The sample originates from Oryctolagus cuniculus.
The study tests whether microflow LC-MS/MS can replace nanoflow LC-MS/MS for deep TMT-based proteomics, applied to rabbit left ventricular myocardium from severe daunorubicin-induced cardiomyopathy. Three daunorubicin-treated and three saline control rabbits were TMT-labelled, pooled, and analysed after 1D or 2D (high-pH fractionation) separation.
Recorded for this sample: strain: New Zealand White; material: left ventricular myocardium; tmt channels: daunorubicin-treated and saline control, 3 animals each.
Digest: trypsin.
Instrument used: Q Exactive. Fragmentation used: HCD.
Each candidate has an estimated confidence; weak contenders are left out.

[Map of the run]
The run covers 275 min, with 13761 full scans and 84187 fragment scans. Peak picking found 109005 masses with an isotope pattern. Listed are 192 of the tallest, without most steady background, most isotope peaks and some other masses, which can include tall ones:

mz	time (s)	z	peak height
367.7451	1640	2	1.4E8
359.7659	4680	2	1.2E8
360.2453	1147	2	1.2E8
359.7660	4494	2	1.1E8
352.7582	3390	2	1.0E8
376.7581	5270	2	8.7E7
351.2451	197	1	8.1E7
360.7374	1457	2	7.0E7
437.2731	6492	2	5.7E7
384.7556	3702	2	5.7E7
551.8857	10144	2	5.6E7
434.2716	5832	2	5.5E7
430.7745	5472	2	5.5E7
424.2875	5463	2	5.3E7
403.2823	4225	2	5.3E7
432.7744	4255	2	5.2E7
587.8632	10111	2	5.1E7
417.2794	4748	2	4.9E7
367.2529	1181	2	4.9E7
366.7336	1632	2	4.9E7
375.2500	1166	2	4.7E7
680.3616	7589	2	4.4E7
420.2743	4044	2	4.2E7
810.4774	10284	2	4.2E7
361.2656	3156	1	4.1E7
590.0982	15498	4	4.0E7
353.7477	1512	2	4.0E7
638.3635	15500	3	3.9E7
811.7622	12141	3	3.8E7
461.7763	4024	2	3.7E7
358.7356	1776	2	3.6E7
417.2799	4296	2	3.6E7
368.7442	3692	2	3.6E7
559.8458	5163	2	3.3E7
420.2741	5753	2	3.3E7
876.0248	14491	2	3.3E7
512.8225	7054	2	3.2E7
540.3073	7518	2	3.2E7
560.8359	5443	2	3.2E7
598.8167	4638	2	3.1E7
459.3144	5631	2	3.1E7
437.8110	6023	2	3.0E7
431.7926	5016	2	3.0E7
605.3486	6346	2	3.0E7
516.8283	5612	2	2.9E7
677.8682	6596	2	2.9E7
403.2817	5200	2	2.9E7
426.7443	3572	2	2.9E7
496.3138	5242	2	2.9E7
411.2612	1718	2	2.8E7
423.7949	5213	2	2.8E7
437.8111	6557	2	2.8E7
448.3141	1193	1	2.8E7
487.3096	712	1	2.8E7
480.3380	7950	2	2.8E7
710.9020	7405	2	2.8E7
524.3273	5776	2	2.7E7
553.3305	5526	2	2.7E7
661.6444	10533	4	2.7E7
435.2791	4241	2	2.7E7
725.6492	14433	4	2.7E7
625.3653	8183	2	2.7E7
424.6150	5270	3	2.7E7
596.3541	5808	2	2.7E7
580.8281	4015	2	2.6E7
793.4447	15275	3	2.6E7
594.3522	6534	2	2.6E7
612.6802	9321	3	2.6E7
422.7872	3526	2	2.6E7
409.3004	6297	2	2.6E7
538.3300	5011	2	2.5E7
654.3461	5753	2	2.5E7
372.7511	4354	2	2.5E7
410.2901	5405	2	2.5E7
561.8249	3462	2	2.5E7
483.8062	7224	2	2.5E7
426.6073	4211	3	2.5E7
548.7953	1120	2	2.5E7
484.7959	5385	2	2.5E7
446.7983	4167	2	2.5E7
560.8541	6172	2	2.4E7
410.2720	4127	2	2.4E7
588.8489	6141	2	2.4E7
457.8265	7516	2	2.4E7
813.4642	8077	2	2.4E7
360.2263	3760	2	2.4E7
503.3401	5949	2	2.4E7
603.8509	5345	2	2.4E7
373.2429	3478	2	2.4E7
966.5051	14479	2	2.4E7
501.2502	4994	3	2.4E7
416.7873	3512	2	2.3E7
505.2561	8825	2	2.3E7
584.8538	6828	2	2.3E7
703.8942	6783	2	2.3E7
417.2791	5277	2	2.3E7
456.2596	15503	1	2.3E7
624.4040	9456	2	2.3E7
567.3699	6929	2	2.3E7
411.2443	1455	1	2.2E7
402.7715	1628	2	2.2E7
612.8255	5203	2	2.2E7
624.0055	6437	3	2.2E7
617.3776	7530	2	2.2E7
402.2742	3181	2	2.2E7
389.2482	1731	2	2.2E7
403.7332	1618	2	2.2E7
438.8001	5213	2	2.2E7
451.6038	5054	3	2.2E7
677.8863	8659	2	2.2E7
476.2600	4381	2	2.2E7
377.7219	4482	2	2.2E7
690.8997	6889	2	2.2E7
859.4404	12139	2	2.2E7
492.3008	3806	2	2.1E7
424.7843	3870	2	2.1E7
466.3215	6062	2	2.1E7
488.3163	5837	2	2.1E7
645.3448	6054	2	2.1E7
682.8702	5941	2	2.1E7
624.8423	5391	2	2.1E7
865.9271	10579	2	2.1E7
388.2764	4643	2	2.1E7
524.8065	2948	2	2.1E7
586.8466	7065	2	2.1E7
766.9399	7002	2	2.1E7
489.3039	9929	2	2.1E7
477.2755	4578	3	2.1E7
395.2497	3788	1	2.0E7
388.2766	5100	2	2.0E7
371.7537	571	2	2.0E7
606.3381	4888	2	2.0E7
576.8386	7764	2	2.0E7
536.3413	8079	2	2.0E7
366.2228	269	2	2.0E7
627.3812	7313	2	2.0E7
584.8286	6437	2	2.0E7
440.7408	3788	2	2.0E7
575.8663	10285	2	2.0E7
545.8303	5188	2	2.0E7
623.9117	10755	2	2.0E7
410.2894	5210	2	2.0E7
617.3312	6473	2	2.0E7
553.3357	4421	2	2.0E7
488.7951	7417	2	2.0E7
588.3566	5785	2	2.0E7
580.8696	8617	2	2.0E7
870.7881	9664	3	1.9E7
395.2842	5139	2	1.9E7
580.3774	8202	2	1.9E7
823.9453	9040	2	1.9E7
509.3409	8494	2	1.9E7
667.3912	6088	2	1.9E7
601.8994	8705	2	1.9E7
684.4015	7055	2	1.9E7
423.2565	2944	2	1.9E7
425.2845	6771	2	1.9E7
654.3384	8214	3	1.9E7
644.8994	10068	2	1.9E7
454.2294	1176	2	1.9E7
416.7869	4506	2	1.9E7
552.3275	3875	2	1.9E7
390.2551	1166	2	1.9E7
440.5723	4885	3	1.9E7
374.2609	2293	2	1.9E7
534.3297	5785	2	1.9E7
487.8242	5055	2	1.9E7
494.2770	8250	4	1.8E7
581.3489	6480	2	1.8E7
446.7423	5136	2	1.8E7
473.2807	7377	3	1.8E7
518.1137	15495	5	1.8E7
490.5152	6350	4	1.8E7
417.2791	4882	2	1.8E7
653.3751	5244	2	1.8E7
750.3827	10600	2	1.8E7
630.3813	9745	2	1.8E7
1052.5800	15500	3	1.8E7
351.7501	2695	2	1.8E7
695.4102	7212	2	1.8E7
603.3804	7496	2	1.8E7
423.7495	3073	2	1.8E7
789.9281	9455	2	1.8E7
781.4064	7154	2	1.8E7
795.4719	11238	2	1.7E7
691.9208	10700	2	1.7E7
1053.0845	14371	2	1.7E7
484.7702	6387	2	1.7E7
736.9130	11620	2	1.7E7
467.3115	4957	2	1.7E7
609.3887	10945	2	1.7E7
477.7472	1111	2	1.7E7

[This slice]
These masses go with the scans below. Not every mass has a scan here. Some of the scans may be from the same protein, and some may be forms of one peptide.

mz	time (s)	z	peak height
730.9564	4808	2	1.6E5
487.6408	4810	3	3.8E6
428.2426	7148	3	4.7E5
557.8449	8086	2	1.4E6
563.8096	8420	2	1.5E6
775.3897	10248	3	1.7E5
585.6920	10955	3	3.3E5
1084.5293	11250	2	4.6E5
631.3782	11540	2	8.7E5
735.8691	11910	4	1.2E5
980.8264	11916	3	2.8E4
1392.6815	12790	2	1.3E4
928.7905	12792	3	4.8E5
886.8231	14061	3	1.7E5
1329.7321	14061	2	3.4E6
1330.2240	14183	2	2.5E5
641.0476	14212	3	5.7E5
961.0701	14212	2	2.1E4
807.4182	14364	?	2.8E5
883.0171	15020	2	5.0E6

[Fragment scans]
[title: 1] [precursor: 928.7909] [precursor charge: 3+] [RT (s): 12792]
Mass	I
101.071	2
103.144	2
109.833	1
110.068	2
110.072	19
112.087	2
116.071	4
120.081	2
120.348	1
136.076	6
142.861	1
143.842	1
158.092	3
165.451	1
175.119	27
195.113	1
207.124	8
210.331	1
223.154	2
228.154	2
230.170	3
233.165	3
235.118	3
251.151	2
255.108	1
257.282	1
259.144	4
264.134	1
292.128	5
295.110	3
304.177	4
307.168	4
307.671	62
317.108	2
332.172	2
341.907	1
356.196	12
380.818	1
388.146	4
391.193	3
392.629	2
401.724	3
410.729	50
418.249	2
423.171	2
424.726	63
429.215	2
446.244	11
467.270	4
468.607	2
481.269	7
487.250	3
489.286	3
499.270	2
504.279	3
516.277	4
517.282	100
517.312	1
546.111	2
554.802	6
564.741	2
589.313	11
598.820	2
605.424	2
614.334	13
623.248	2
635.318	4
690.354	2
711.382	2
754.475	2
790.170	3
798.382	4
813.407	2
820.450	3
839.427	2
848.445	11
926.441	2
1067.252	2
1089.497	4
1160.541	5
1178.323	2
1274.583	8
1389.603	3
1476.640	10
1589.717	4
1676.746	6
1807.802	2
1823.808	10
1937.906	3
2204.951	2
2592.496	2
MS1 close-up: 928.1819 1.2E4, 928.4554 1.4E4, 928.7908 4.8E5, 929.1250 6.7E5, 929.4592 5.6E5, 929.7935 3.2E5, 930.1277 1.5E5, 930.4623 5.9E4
Suggested sequence: [+229.1629]-SEAPPHIFSISDNAYQYMLTDR (confidence 99%)
Matched peaks:
- b3, 517.282
- b6^2, 424.726
- y1, 175.119
- imm(H), 110.072
- b4, 614.334
- b6, 848.445
- b9-18^2, 589.313
- b2, 446.244
- y12, 1476.640
- y10, 1274.583
- PH-28 internal, 207.124
- b7^2, 481.269
- y14, 1676.746
- b8^2, 554.802
- imm(Y), 136.076
- YQ internal, 292.128
- y9, 1160.541
- y8, 1089.497
- SDNA internal, 388.146
- y13, 1589.717
- y6, 798.382
- y5, 635.318
- a6, 820.450
- y4, 504.279
- y4-17, 487.250
- tag ion, 230.170
- PH internal, 235.118
- y11, 1389.603
- y1-17, 158.092
- a3, 489.286
- YM internal, 295.110
- y3, 391.193
- b3-18, 499.270
- b5, 711.382
- b14-18^2, 839.427
- imm(F), 120.081
- HI internal, 251.151
- SDN internal, 317.108
- QYM internal, 423.171
- y7, 926.441
- a2, 418.249
- imm(R-17), 112.087
- imm(Q), 101.071
- HI-28 internal, 223.154
- PPH internal, 332.172
- YQ-28 internal, 264.134
- PP internal, 195.113

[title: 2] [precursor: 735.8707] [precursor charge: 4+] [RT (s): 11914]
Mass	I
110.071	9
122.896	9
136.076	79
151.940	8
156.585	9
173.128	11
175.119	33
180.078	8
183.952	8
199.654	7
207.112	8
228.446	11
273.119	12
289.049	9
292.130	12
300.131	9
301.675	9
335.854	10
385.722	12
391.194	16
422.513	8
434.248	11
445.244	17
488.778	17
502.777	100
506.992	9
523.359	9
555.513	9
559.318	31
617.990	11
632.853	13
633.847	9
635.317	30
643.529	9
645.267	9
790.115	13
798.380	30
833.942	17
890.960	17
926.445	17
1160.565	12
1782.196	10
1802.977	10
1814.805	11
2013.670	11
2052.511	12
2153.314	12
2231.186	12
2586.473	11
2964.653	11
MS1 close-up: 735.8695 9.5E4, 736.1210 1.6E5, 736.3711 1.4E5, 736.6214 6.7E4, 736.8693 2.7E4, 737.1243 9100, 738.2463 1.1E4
Compared with scan 1, this peptide measures about 156.10 Da heavier. Recurring here: scan 1's y1, y3, y5, y6 and y7. Moved by the same mass, divided by the ion's charge: that scan's b6^2 to 502.777 (b7^2 here), b7^2 to 559.318 (b8^2 here), b8^2 to 632.853 (b9^2 here).
Suggested sequence: [+229.1629]-RSEAPPHIFSISDNAYQYMLTDR (confidence 99%)
Matched peaks:
- b7^2, 502.777
- imm(Y), 136.076
- y1, 175.119
- b8^2, 559.318
- y5, 635.317
- y6, 798.380
- b14^2, 890.960
- y7, 926.445
- b13^2, 833.942
- y3, 391.194
- b9^2, 632.853
- b5^2, 385.722
- y2-17, 273.119
- YQ internal, 292.130
- b6^2, 434.248
- b15^3, 617.990
- b3^2, 301.675
- imm(H), 110.071

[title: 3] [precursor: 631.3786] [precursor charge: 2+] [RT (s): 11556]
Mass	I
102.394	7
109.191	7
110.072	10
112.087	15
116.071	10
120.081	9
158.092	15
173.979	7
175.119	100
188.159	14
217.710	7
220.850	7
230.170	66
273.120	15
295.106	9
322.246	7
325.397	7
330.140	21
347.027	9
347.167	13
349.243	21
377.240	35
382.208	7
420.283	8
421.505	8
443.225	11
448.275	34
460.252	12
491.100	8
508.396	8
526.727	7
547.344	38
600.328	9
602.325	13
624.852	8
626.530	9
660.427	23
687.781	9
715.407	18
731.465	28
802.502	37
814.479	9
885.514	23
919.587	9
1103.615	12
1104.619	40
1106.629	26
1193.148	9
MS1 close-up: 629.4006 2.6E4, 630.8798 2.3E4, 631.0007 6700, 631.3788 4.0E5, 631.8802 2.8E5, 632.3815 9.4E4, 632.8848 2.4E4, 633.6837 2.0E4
Suggested sequence: [+229.1629]-FAVIAAIGDR (confidence 99%)
Matched peaks:
- y1, 175.119
- tag ion, 230.170
- b3, 547.344
- b6, 802.502
- b1, 377.240
- b2, 448.275
- b5, 731.465
- y9, 885.514
- b4, 660.427
- y3-17, 330.140
- a1, 349.243
- y7, 715.407
- y1-17, 158.092
- imm(R-17), 112.087
- y2-17, 273.120
- y6, 602.325
- y3, 347.167
- y4, 460.252
- y4-17, 443.225
- y8, 814.479
- imm(F), 120.081
- a2, 420.283

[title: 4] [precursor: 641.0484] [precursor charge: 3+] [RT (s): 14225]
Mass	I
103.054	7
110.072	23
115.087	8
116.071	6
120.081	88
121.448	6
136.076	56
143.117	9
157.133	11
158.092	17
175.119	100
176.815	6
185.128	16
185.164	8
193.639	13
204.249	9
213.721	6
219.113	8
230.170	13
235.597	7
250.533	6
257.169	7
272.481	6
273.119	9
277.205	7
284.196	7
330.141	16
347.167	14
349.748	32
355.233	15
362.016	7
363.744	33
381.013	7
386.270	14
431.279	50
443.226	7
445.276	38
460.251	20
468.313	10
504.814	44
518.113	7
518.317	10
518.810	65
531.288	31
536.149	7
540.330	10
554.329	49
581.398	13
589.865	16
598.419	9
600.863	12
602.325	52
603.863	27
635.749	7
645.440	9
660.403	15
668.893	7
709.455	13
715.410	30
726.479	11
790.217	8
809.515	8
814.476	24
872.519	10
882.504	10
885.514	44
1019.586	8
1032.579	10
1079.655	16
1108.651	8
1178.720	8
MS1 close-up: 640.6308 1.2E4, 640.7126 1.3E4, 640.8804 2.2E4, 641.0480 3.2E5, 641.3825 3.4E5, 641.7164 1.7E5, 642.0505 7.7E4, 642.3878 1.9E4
Against scan 3, the neutral mass is about 659.38 Da heavier. Recurring here: scan 3's y1, y3, y4, y6, y7, y8 and y9.
Suggested sequence: [+229.1629]-RVIQYFAVIAAIGDR (confidence 99%)
Matched peaks:
- y1, 175.119
- imm(F), 120.081
- b6^2, 518.810
- imm(Y), 136.076
- y6, 602.325
- b7^2, 554.329
- y9, 885.514
- b5^2, 445.276
- b4^2, 363.744
- y5, 531.288
- y7, 715.410
- b8^2, 603.863
- y8, 814.476
- y4, 460.251
- y1-17, 158.092
- IA internal, 185.128
- y3-17, 330.141
- b9^2, 660.403
- b4-17^2, 355.233
- b1, 386.270
- y3, 347.167
- b3-17, 581.398
- b4-17, 709.455
- tag ion, 230.170
- b1^2, 193.639
- IA-28 internal, 157.133
- b4, 726.479
- b2-17, 468.313
- b5-17, 872.519
- y10, 1032.579
- y2-17, 273.119
- b3, 598.419
- FA internal, 219.113
- b6-17, 1019.586
- y4-17, 443.226
- AVI internal, 284.196

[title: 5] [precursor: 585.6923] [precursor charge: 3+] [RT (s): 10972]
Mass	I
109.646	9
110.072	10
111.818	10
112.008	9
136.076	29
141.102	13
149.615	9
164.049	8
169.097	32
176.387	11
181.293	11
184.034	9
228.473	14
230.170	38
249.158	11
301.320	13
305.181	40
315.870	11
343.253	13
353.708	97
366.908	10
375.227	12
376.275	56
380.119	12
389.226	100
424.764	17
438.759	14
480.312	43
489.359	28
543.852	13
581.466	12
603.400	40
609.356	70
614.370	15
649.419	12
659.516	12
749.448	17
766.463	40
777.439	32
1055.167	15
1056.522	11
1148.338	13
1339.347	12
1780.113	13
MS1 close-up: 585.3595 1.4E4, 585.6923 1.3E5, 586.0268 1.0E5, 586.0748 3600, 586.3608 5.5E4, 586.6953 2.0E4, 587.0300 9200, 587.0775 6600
Suggested sequence: [+229.1629]-LHEPAVLYNLK[+229.1629] (confidence 99%)
Matched peaks:
- b5^2, 389.226
- b4^2, 353.708
- b3, 609.356
- y1, 376.275
- b2, 480.312
- y4, 766.463
- y3, 603.400
- b3^2, 305.181
- tag ion, 230.170
- b5, 777.439
- PA internal, 169.097
- imm(Y), 136.076
- y2, 489.359
- a5, 749.448
- b6^2, 438.759
- PA-28 internal, 141.102
- b1, 343.253
- imm(H), 110.072

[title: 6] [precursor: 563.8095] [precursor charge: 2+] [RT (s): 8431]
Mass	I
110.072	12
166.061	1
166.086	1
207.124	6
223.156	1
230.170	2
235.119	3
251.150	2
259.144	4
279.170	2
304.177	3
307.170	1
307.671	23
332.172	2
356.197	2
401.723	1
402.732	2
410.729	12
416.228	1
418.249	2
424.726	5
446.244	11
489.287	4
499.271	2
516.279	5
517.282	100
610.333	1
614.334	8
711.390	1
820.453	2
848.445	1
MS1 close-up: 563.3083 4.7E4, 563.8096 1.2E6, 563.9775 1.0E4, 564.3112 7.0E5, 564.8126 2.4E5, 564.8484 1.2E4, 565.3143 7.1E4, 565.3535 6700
Relative to scan 1, this peptide measures about 1657.75 Da lighter. Shared peaks include scan 1's b2, b3, b4, b5, b6 and b6^2.
Suggested sequence: [+229.1629]-SEAPPHIF (confidence 99%)
Matched peaks:
- b3, 517.282
- imm(H), 110.072
- b2, 446.244
- b4, 614.334
- PH-28 internal, 207.124
- b6^2, 424.726
- a3, 489.287
- PH internal, 235.119
- a2, 418.249
- tag ion, 230.170
- y2, 279.170
- a6, 820.453
- b3-18, 499.271
- PPH internal, 332.172
- HI internal, 251.150
- b6, 848.445
- y5, 610.333
- HI-28 internal, 223.156
- y1, 166.086
- b5, 711.390
- y3, 416.228

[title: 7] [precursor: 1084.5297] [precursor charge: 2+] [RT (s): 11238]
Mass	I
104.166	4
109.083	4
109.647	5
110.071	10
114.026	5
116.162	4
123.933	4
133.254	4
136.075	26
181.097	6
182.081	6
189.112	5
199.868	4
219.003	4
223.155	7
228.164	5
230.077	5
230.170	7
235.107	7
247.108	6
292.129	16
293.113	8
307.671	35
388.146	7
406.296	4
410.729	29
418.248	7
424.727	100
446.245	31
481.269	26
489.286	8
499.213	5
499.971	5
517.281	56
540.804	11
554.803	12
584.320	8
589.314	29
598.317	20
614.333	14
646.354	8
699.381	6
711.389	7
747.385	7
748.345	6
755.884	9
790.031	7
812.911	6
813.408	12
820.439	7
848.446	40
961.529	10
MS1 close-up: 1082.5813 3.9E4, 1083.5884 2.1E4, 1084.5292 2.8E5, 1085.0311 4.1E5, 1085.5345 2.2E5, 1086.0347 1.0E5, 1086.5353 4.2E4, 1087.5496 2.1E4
Against scan 1, the neutral mass is about 616.31 Da lighter. Recurring here: scan 1's b2, b3, b4, b5, b6 and b8^2. Moved by the same mass: scan 1's y6 to 182.081 (y1 here).
Suggested sequence: [+229.1629]-SEAPPHIFSISDNAYQY (confidence 99%)
Matched peaks:
- b3, 517.281
- b6, 848.446
- b2, 446.245
- b9-18^2, 589.314
- imm(Y), 136.075
- b9^2, 598.317
- y2-18, 292.129
- b4, 614.333
- b8^2, 554.803
- imm(H), 110.071
- b7, 961.529
- b12^2, 755.884
- a3, 489.286
- y2-17, 293.113
- FS internal, 235.107
- tag ion, 230.170
- SDNA internal, 388.146
- a2, 418.248
- b5, 711.389
- y1, 182.081
- b13^2, 812.911
- DN internal, 230.077

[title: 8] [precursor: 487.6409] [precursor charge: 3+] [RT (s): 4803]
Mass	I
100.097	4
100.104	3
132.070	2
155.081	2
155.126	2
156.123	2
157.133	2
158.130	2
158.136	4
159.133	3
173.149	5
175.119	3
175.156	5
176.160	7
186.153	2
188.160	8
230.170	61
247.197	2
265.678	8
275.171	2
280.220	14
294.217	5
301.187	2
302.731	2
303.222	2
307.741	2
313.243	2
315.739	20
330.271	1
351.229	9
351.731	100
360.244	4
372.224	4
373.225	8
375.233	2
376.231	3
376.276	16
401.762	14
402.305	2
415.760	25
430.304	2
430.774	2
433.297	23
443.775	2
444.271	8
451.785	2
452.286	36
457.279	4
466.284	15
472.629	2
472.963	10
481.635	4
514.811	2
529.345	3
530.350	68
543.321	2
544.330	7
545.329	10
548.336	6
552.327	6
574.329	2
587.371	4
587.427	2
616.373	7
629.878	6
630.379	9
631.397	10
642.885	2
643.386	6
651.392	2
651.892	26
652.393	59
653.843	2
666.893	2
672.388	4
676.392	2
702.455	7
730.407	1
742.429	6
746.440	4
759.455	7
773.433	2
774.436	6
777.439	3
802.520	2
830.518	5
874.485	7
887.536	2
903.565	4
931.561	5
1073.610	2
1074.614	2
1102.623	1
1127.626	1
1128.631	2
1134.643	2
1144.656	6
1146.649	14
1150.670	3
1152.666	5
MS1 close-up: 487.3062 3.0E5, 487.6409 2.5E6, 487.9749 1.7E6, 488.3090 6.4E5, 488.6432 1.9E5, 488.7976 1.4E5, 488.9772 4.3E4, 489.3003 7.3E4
Suggested sequence: [+229.1629]-K[+229.1629]DQTPGK[+229.1629] (confidence 99%)
Matched peaks:
- b2^2, 351.731
- y3, 530.350
- tag ion, 230.170
- b3^2, 415.760
- y2, 433.297
- y1, 376.276
- b4^2, 466.284
- y4, 631.397
- y3^2, 265.678
- y6, 874.485
- y5, 759.455
- b2, 702.455
- y5-17, 742.429
- b1^2, 294.217
- b3, 830.518
- b4, 931.561
- precursor-18^3, 481.635
- a4, 903.565
- b4-18^2, 457.279
- b6^2, 543.321
- a3, 802.520
- b5^2, 514.811
- b1, 587.427

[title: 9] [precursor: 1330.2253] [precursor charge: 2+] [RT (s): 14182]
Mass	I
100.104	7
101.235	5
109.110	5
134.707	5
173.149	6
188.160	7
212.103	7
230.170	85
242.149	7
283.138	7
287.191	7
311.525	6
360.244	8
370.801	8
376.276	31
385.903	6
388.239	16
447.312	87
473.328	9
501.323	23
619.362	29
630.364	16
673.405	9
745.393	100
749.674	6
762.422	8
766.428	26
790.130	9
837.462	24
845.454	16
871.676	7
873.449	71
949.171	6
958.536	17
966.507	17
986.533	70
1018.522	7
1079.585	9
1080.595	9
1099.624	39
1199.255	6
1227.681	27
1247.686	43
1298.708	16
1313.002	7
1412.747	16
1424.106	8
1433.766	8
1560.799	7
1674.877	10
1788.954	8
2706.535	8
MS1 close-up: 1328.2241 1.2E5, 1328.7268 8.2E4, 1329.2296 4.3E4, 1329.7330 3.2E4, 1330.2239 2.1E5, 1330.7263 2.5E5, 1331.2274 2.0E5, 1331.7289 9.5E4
Suggested sequence: [+229.1629]-GTLEDQIIQANPALEAFGN[+0.9840]AK[+229.1629] (confidence 98%)
Matched peaks:
- b5, 745.393
- y2, 447.312
- tag ion, 230.170
- b6, 873.449
- b7, 986.533
- y10, 1247.686
- b8, 1099.624
- y1, 376.276
- y4, 619.362
- b9, 1227.681
- y5, 766.428
- y6, 837.462
- b3, 501.323
- a7, 958.536
- y7, 966.507
- b10, 1298.708
- b4, 630.364
- b2, 388.239
- a6, 845.454
- b11, 1412.747
- a3, 473.328
- y8+i, 1080.595
- y8, 1079.585
- a2, 360.244
- b1, 287.191
- NP internal, 212.103
- ANP internal, 283.138
- QI internal, 242.149

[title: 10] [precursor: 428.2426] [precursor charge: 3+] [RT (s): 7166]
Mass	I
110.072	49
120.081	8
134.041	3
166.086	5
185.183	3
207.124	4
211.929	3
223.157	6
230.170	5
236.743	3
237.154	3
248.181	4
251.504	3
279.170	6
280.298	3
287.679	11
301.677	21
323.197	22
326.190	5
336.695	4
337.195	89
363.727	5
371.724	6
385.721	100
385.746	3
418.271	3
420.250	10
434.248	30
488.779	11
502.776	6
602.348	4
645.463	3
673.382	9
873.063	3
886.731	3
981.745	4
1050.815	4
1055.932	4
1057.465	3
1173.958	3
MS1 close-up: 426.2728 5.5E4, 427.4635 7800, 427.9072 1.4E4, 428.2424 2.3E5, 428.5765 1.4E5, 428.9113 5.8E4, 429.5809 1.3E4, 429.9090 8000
Against scan 6, this peptide measures about 156.10 Da heavier. Recurring here: scan 6's y1 and y2. Moved by the same mass, divided by the ion's charge: scan 6's b2 to 602.348 (b3 here), b3 to 673.382 (b4 here), b6^2 to 502.776 (b7^2 here).
Suggested sequence: [+229.1629]-RSEAPPHIF (confidence 99%)
Matched peaks:
- b5^2, 385.721
- b4^2, 337.195
- imm(H), 110.072
- b6^2, 434.248
- b3^2, 301.677
- b4, 673.382
- imm(F), 120.081
- b7^2, 502.776
- y2, 279.170
- y1, 166.086
- tag ion, 230.170
- b3, 602.348
- b2^2, 237.154

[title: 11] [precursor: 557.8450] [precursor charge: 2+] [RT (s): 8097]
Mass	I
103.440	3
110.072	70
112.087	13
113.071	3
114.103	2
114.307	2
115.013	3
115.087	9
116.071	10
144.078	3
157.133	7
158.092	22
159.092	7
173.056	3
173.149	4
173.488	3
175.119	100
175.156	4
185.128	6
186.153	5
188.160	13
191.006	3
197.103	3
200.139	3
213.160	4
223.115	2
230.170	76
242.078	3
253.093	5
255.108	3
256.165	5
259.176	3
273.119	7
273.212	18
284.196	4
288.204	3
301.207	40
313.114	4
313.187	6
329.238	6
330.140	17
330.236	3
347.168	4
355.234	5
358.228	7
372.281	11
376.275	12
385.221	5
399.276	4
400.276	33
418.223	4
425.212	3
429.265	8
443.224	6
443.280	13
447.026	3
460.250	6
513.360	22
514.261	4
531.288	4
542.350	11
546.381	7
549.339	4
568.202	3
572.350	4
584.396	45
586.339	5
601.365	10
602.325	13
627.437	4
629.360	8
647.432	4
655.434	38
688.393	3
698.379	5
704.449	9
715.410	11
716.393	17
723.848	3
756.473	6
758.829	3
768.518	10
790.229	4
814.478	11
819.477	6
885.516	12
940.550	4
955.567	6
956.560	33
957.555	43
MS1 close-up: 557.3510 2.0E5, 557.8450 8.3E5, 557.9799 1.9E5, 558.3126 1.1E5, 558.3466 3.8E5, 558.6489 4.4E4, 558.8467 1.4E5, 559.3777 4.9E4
Relative to scan 3, this peptide measures about 147.07 Da lighter. Shared peaks include scan 3's y1, y3, y4, y6, y7 and y8. Shifted by that mass: that scan's b2 to 301.207 (b1 here), b3 to 400.276 (b2 here), b4 to 513.360 (b3 here), b5 to 584.396 (b4 here), b6 to 655.434 (b5 here).
Suggested sequence: [+229.1629]-AVIAAIGDR (confidence 99%)
Matched peaks:
- y1, 175.119
- tag ion, 230.170
- b4, 584.396
- b1, 301.207
- b5, 655.434
- b2, 400.276
- y1-17, 158.092
- b3, 513.360
- a1, 273.212
- y3-17, 330.140
- y6, 602.325
- imm(R-17), 112.087
- y7, 715.410
- a2, 372.281
- y8, 814.478
- b6, 768.518
- IA-28 internal, 157.133
- y2-17, 273.119
- AAIG internal, 313.187
- y4, 460.250
- IA internal, 185.128
- y4-17, 443.224
- y7-17, 698.379
- IAA internal, 256.165
- VIAA internal, 355.234
- VI internal, 213.160
- y3, 347.168
- a5, 627.437
- y5-17, 514.261
- VIA internal, 284.196
- y5, 531.288
- GD internal, 173.056

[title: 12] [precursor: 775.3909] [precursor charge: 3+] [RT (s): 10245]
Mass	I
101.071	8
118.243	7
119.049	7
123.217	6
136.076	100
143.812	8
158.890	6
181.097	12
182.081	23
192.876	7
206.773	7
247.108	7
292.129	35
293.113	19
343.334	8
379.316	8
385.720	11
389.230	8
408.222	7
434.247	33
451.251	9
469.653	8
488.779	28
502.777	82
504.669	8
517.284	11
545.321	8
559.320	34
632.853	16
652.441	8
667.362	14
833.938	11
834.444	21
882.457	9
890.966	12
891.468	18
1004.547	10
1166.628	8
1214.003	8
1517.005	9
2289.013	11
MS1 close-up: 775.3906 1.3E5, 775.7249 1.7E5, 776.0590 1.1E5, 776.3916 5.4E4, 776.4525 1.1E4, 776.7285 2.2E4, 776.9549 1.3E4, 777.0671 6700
Relative to scan 7, this peptide measures about 156.11 Da heavier. Recurring here: that scan's y1. Shifted by that mass, divided by the ion's charge: scan 7's b6 to 1004.547 (b7 here), b8^2 to 632.853 (b9^2 here), b12^2 to 833.938 (b13^2 here), b13^2 to 890.966 (b14^2 here).
Suggested sequence: [+229.1629]-RSEAPPHIFSISDNAYQY (confidence 90%)
Matched peaks:
- imm(Y), 136.076
- b7^2, 502.777
- y2-18, 292.129
- b8^2, 559.320
- b6^2, 434.247
- y1, 182.081
- b13^2+i, 834.444
- y2-17, 293.113
- b14^2+i, 891.468
- b9^2, 632.853
- b10-18^2, 667.362
- b14^2, 890.966
- b13^2, 833.938
- b5^2, 385.720
- b7, 1004.547
- imm(Q), 101.071

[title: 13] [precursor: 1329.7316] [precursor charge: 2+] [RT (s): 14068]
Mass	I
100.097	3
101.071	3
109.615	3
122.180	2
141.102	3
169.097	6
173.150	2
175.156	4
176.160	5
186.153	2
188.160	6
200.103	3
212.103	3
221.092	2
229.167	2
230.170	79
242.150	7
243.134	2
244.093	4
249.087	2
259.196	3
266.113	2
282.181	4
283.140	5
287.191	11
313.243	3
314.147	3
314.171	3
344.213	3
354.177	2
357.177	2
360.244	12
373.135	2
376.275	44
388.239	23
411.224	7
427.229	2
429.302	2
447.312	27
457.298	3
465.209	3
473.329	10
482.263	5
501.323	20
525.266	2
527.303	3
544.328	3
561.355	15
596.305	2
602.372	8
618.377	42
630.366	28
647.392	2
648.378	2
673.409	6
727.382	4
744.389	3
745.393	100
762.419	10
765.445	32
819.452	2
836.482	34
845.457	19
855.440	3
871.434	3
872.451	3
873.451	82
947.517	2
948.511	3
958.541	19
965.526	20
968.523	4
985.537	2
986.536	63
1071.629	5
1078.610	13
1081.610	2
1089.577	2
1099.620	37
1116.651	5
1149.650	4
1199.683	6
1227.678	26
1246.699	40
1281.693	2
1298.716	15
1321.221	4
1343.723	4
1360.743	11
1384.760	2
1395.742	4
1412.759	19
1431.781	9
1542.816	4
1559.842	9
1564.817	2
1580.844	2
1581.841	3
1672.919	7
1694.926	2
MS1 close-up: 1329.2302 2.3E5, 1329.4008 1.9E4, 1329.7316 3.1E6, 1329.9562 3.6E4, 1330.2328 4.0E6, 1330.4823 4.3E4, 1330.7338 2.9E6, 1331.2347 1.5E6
Against scan 9, the neutral mass is about 0.99 Da lighter. Shared peaks include scan 9's b6, b7, b8, b9, b10, b11, y1 and y2. Moved by the same mass: scan 9's y4 to 618.377, y5 to 765.445, y6 to 836.482, y7 to 965.526, y8 to 1078.610.
Suggested sequence: [+229.1629]-GTLEDQIIQANPALEAFGNAK[+229.1629] (confidence 99%)
Matched peaks:
- b5, 745.393
- b6, 873.451
- tag ion, 230.170
- b7, 986.536
- y1, 376.275
- y4, 618.377
- y10, 1246.699
- b8, 1099.620
- y6, 836.482
- y5, 765.445
- b4, 630.366
- y2, 447.312
- b9, 1227.678
- b2, 388.239
- b3, 501.323
- y7, 965.526
- b11, 1412.759
- a7, 958.541
- a6, 845.457
- b10, 1298.716
- y3, 561.355
- y8, 1078.610
- a2, 360.244
- b1, 287.191
- y11, 1360.743
- a3, 473.329
- y12, 1431.781
- y13, 1559.842
- a4, 602.372
- PALE internal, 411.224
- y14, 1672.919
- QI internal, 242.150
- a9, 1199.683
- PA internal, 169.097
- a8, 1071.629
- PALEA internal, 482.263
- ANP internal, 283.140
- PAL internal, 282.181
- b7-18, 968.523
- y13-17, 1542.816
- b5-18, 727.382
- y11-17, 1343.723
- b11-17, 1395.742
- precursor-17^2, 1321.221
- y9, 1149.650
- DQ internal, 244.093
- y3-17, 544.328
- QAN internal, 314.147
- a1, 259.196
- NP internal, 212.103
- imm(Q), 101.071
- ALE internal, 314.171
- PA-28 internal, 141.102
- b6-18, 855.440
- QA internal, 200.103
- b13+i, 1581.841
- y7-18, 947.517
- b13, 1580.844
- EDQ internal, 373.135
- a11, 1384.760
- IQAN internal, 427.229
- y6-17, 819.452
- ANPA internal, 354.177
- b10-17, 1281.693
- y2-18, 429.302
- b8-18, 1081.610
- LE internal, 243.134
- DQI internal, 357.177

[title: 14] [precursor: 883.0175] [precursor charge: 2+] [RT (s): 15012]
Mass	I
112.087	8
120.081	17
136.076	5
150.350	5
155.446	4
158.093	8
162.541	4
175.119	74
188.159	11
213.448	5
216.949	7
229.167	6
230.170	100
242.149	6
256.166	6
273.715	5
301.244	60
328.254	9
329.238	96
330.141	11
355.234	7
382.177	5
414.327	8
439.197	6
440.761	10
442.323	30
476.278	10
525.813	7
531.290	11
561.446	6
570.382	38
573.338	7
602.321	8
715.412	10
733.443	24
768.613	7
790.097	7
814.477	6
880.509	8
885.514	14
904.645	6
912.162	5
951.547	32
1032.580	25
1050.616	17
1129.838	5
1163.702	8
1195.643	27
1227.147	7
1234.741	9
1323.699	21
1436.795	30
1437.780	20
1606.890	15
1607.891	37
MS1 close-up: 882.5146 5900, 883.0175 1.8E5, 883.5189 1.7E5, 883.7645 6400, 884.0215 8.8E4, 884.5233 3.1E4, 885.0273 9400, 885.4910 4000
Against scan 4, this peptide measures about 156.10 Da lighter. The peaks in common include that scan's y1, y5, y6, y7, y8, y9 and y10. Shifted by that mass: scan 4's b3 to 442.323 (b2 here), b4 to 570.382 (b3 here).
Suggested sequence: [+229.1629]-VIQYFAVIAAIGDR (confidence 99%)
Matched peaks:
- tag ion, 230.170
- b1, 329.238
- y1, 175.119
- a1, 301.244
- b3, 570.382
- b6, 951.547
- b2, 442.323
- y13, 1436.795
- y11, 1195.643
- y10, 1032.580
- b4, 733.443
- y12, 1323.699
- b7, 1050.616
- imm(F), 120.081
- y9, 885.514
- y3-17, 330.141
- y5, 531.290
- y7, 715.412
- b9, 1234.741
- imm(R-17), 112.087
- y1-17, 158.093
- a2, 414.327
- y6, 602.321
- b8, 1163.702
- b5, 880.509
- AVIA internal, 355.234
- y8, 814.477
- QYF internal, 439.197
- IAA internal, 256.166
- IQ internal, 242.149
- YFA internal, 382.177
- imm(Y), 136.076

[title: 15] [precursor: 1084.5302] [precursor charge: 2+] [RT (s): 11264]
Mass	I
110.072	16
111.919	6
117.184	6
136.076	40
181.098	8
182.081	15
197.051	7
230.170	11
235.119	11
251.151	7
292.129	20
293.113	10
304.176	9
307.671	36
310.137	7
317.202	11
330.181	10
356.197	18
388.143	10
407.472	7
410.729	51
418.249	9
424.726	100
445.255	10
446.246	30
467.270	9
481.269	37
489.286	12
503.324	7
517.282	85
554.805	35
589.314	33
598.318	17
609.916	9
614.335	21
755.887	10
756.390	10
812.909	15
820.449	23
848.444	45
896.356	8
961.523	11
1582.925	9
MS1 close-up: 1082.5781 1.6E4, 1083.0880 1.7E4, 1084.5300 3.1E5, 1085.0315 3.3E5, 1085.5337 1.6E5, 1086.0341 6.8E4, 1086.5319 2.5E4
Same precursor as scan 7 and at about the same time. Shared peaks include scan 7's b4, b6, b7, b8^2, b9^2, b12^2, b13^2 and y1.
Suggested sequence: [+229.1629]-SEAPPHIFSISDNAYQY (confidence 99%)
Matched peaks:
- b3, 517.282
- b6, 848.444
- imm(Y), 136.076
- b8^2, 554.805
- b9-18^2, 589.314
- b2, 446.246
- a6, 820.449
- b4, 614.335
- y2-18, 292.129
- b9^2, 598.318
- imm(H), 110.072
- y1, 182.081
- b13^2, 812.909
- a3, 489.286
- tag ion, 230.170
- b1, 317.202
- b7, 961.523
- PH internal, 235.119
- b12^2+i, 756.390
- PPHI internal, 445.255
- SDNA internal, 388.143
- b12^2, 755.887
- y2-17, 293.113
- a2, 418.249
- y2, 310.137
- HI internal, 251.151

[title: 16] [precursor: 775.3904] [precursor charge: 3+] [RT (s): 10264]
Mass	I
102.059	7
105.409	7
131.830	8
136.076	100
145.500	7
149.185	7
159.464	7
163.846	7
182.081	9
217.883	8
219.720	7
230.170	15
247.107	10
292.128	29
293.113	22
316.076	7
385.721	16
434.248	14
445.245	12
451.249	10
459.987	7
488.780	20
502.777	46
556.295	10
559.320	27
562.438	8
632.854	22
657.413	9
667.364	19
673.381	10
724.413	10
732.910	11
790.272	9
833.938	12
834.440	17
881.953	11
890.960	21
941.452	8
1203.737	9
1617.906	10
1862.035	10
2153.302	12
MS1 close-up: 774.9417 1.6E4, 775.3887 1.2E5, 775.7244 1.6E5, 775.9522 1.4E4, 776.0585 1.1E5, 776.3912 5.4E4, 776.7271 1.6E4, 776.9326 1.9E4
Same precursor as scan 12 and at about the same time. Recurring here: scan 12's b5^2, b6^2, b7^2, b8^2, b9^2, b13^2, b14^2 and y1.
Suggested sequence: [+229.1629]-RSEAPPHIFSISDNAYQY (confidence 99%)
Matched peaks:
- imm(Y), 136.076
- b7^2, 502.777
- y2-18, 292.128
- b8^2, 559.320
- b9^2, 632.854
- y2-17, 293.113
- b14^2, 890.960
- b10-18^2, 667.364
- b13^2+i, 834.440
- b5^2, 385.721
- tag ion, 230.170
- b6^2, 434.248
- b13^2, 833.938
- b11^2, 732.910
- b14-18^2, 881.953
- b4, 673.381
- y1, 182.081

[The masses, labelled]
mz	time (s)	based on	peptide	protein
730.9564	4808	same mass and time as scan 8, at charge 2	[+229.1629]-K[+229.1629]DQTPGK[+229.1629]	MYH7
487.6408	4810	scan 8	[+229.1629]-K[+229.1629]DQTPGK[+229.1629]	MYH7
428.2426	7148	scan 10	[+229.1629]-RSEAPPHIF	MYH7
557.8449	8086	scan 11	[+229.1629]-AVIAAIGDR	MYH7
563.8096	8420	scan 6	[+229.1629]-SEAPPHIF	MYH7
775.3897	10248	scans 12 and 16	[+229.1629]-RSEAPPHIFSISDNAYQY	MYH7
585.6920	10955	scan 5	[+229.1629]-LHEPAVLYNLK[+229.1629]	MYH7
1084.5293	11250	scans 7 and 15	[+229.1629]-SEAPPHIFSISDNAYQY	MYH7
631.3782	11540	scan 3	[+229.1629]-FAVIAAIGDR	MYH7
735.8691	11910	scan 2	[+229.1629]-RSEAPPHIFSISDNAYQYMLTDR	MYH7
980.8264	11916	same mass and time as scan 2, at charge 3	[+229.1629]-RSEAPPHIFSISDNAYQYMLTDR	MYH7
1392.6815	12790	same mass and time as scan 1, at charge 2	[+229.1629]-SEAPPHIFSISDNAYQYMLTDR	MYH7
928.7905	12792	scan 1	[+229.1629]-SEAPPHIFSISDNAYQYMLTDR	MYH7
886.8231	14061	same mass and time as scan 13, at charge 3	[+229.1629]-GTLEDQIIQANPALEAFGNAK[+229.1629]	MYH7
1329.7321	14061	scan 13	[+229.1629]-GTLEDQIIQANPALEAFGNAK[+229.1629]	MYH7
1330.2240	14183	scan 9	[+229.1629]-GTLEDQIIQANPALEAFGN[+0.9840]AK[+229.1629]	MYH7
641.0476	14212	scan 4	[+229.1629]-RVIQYFAVIAAIGDR	MYH7
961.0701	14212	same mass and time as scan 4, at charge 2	[+229.1629]-RVIQYFAVIAAIGDR	MYH7
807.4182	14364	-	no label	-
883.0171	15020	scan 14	[+229.1629]-VIQYFAVIAAIGDR	MYH7

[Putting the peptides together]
- Scans 1, 2, 3, 4, 5, 6, 7, 8, 9, 10, 11, 12, 13, 14, 15 and 16: 13 peptides of Myosin-7 (MYH7, G1TW48). These scans cover residues 96-106, 147-169, 190-204 and 207-234 of its 1935 residues.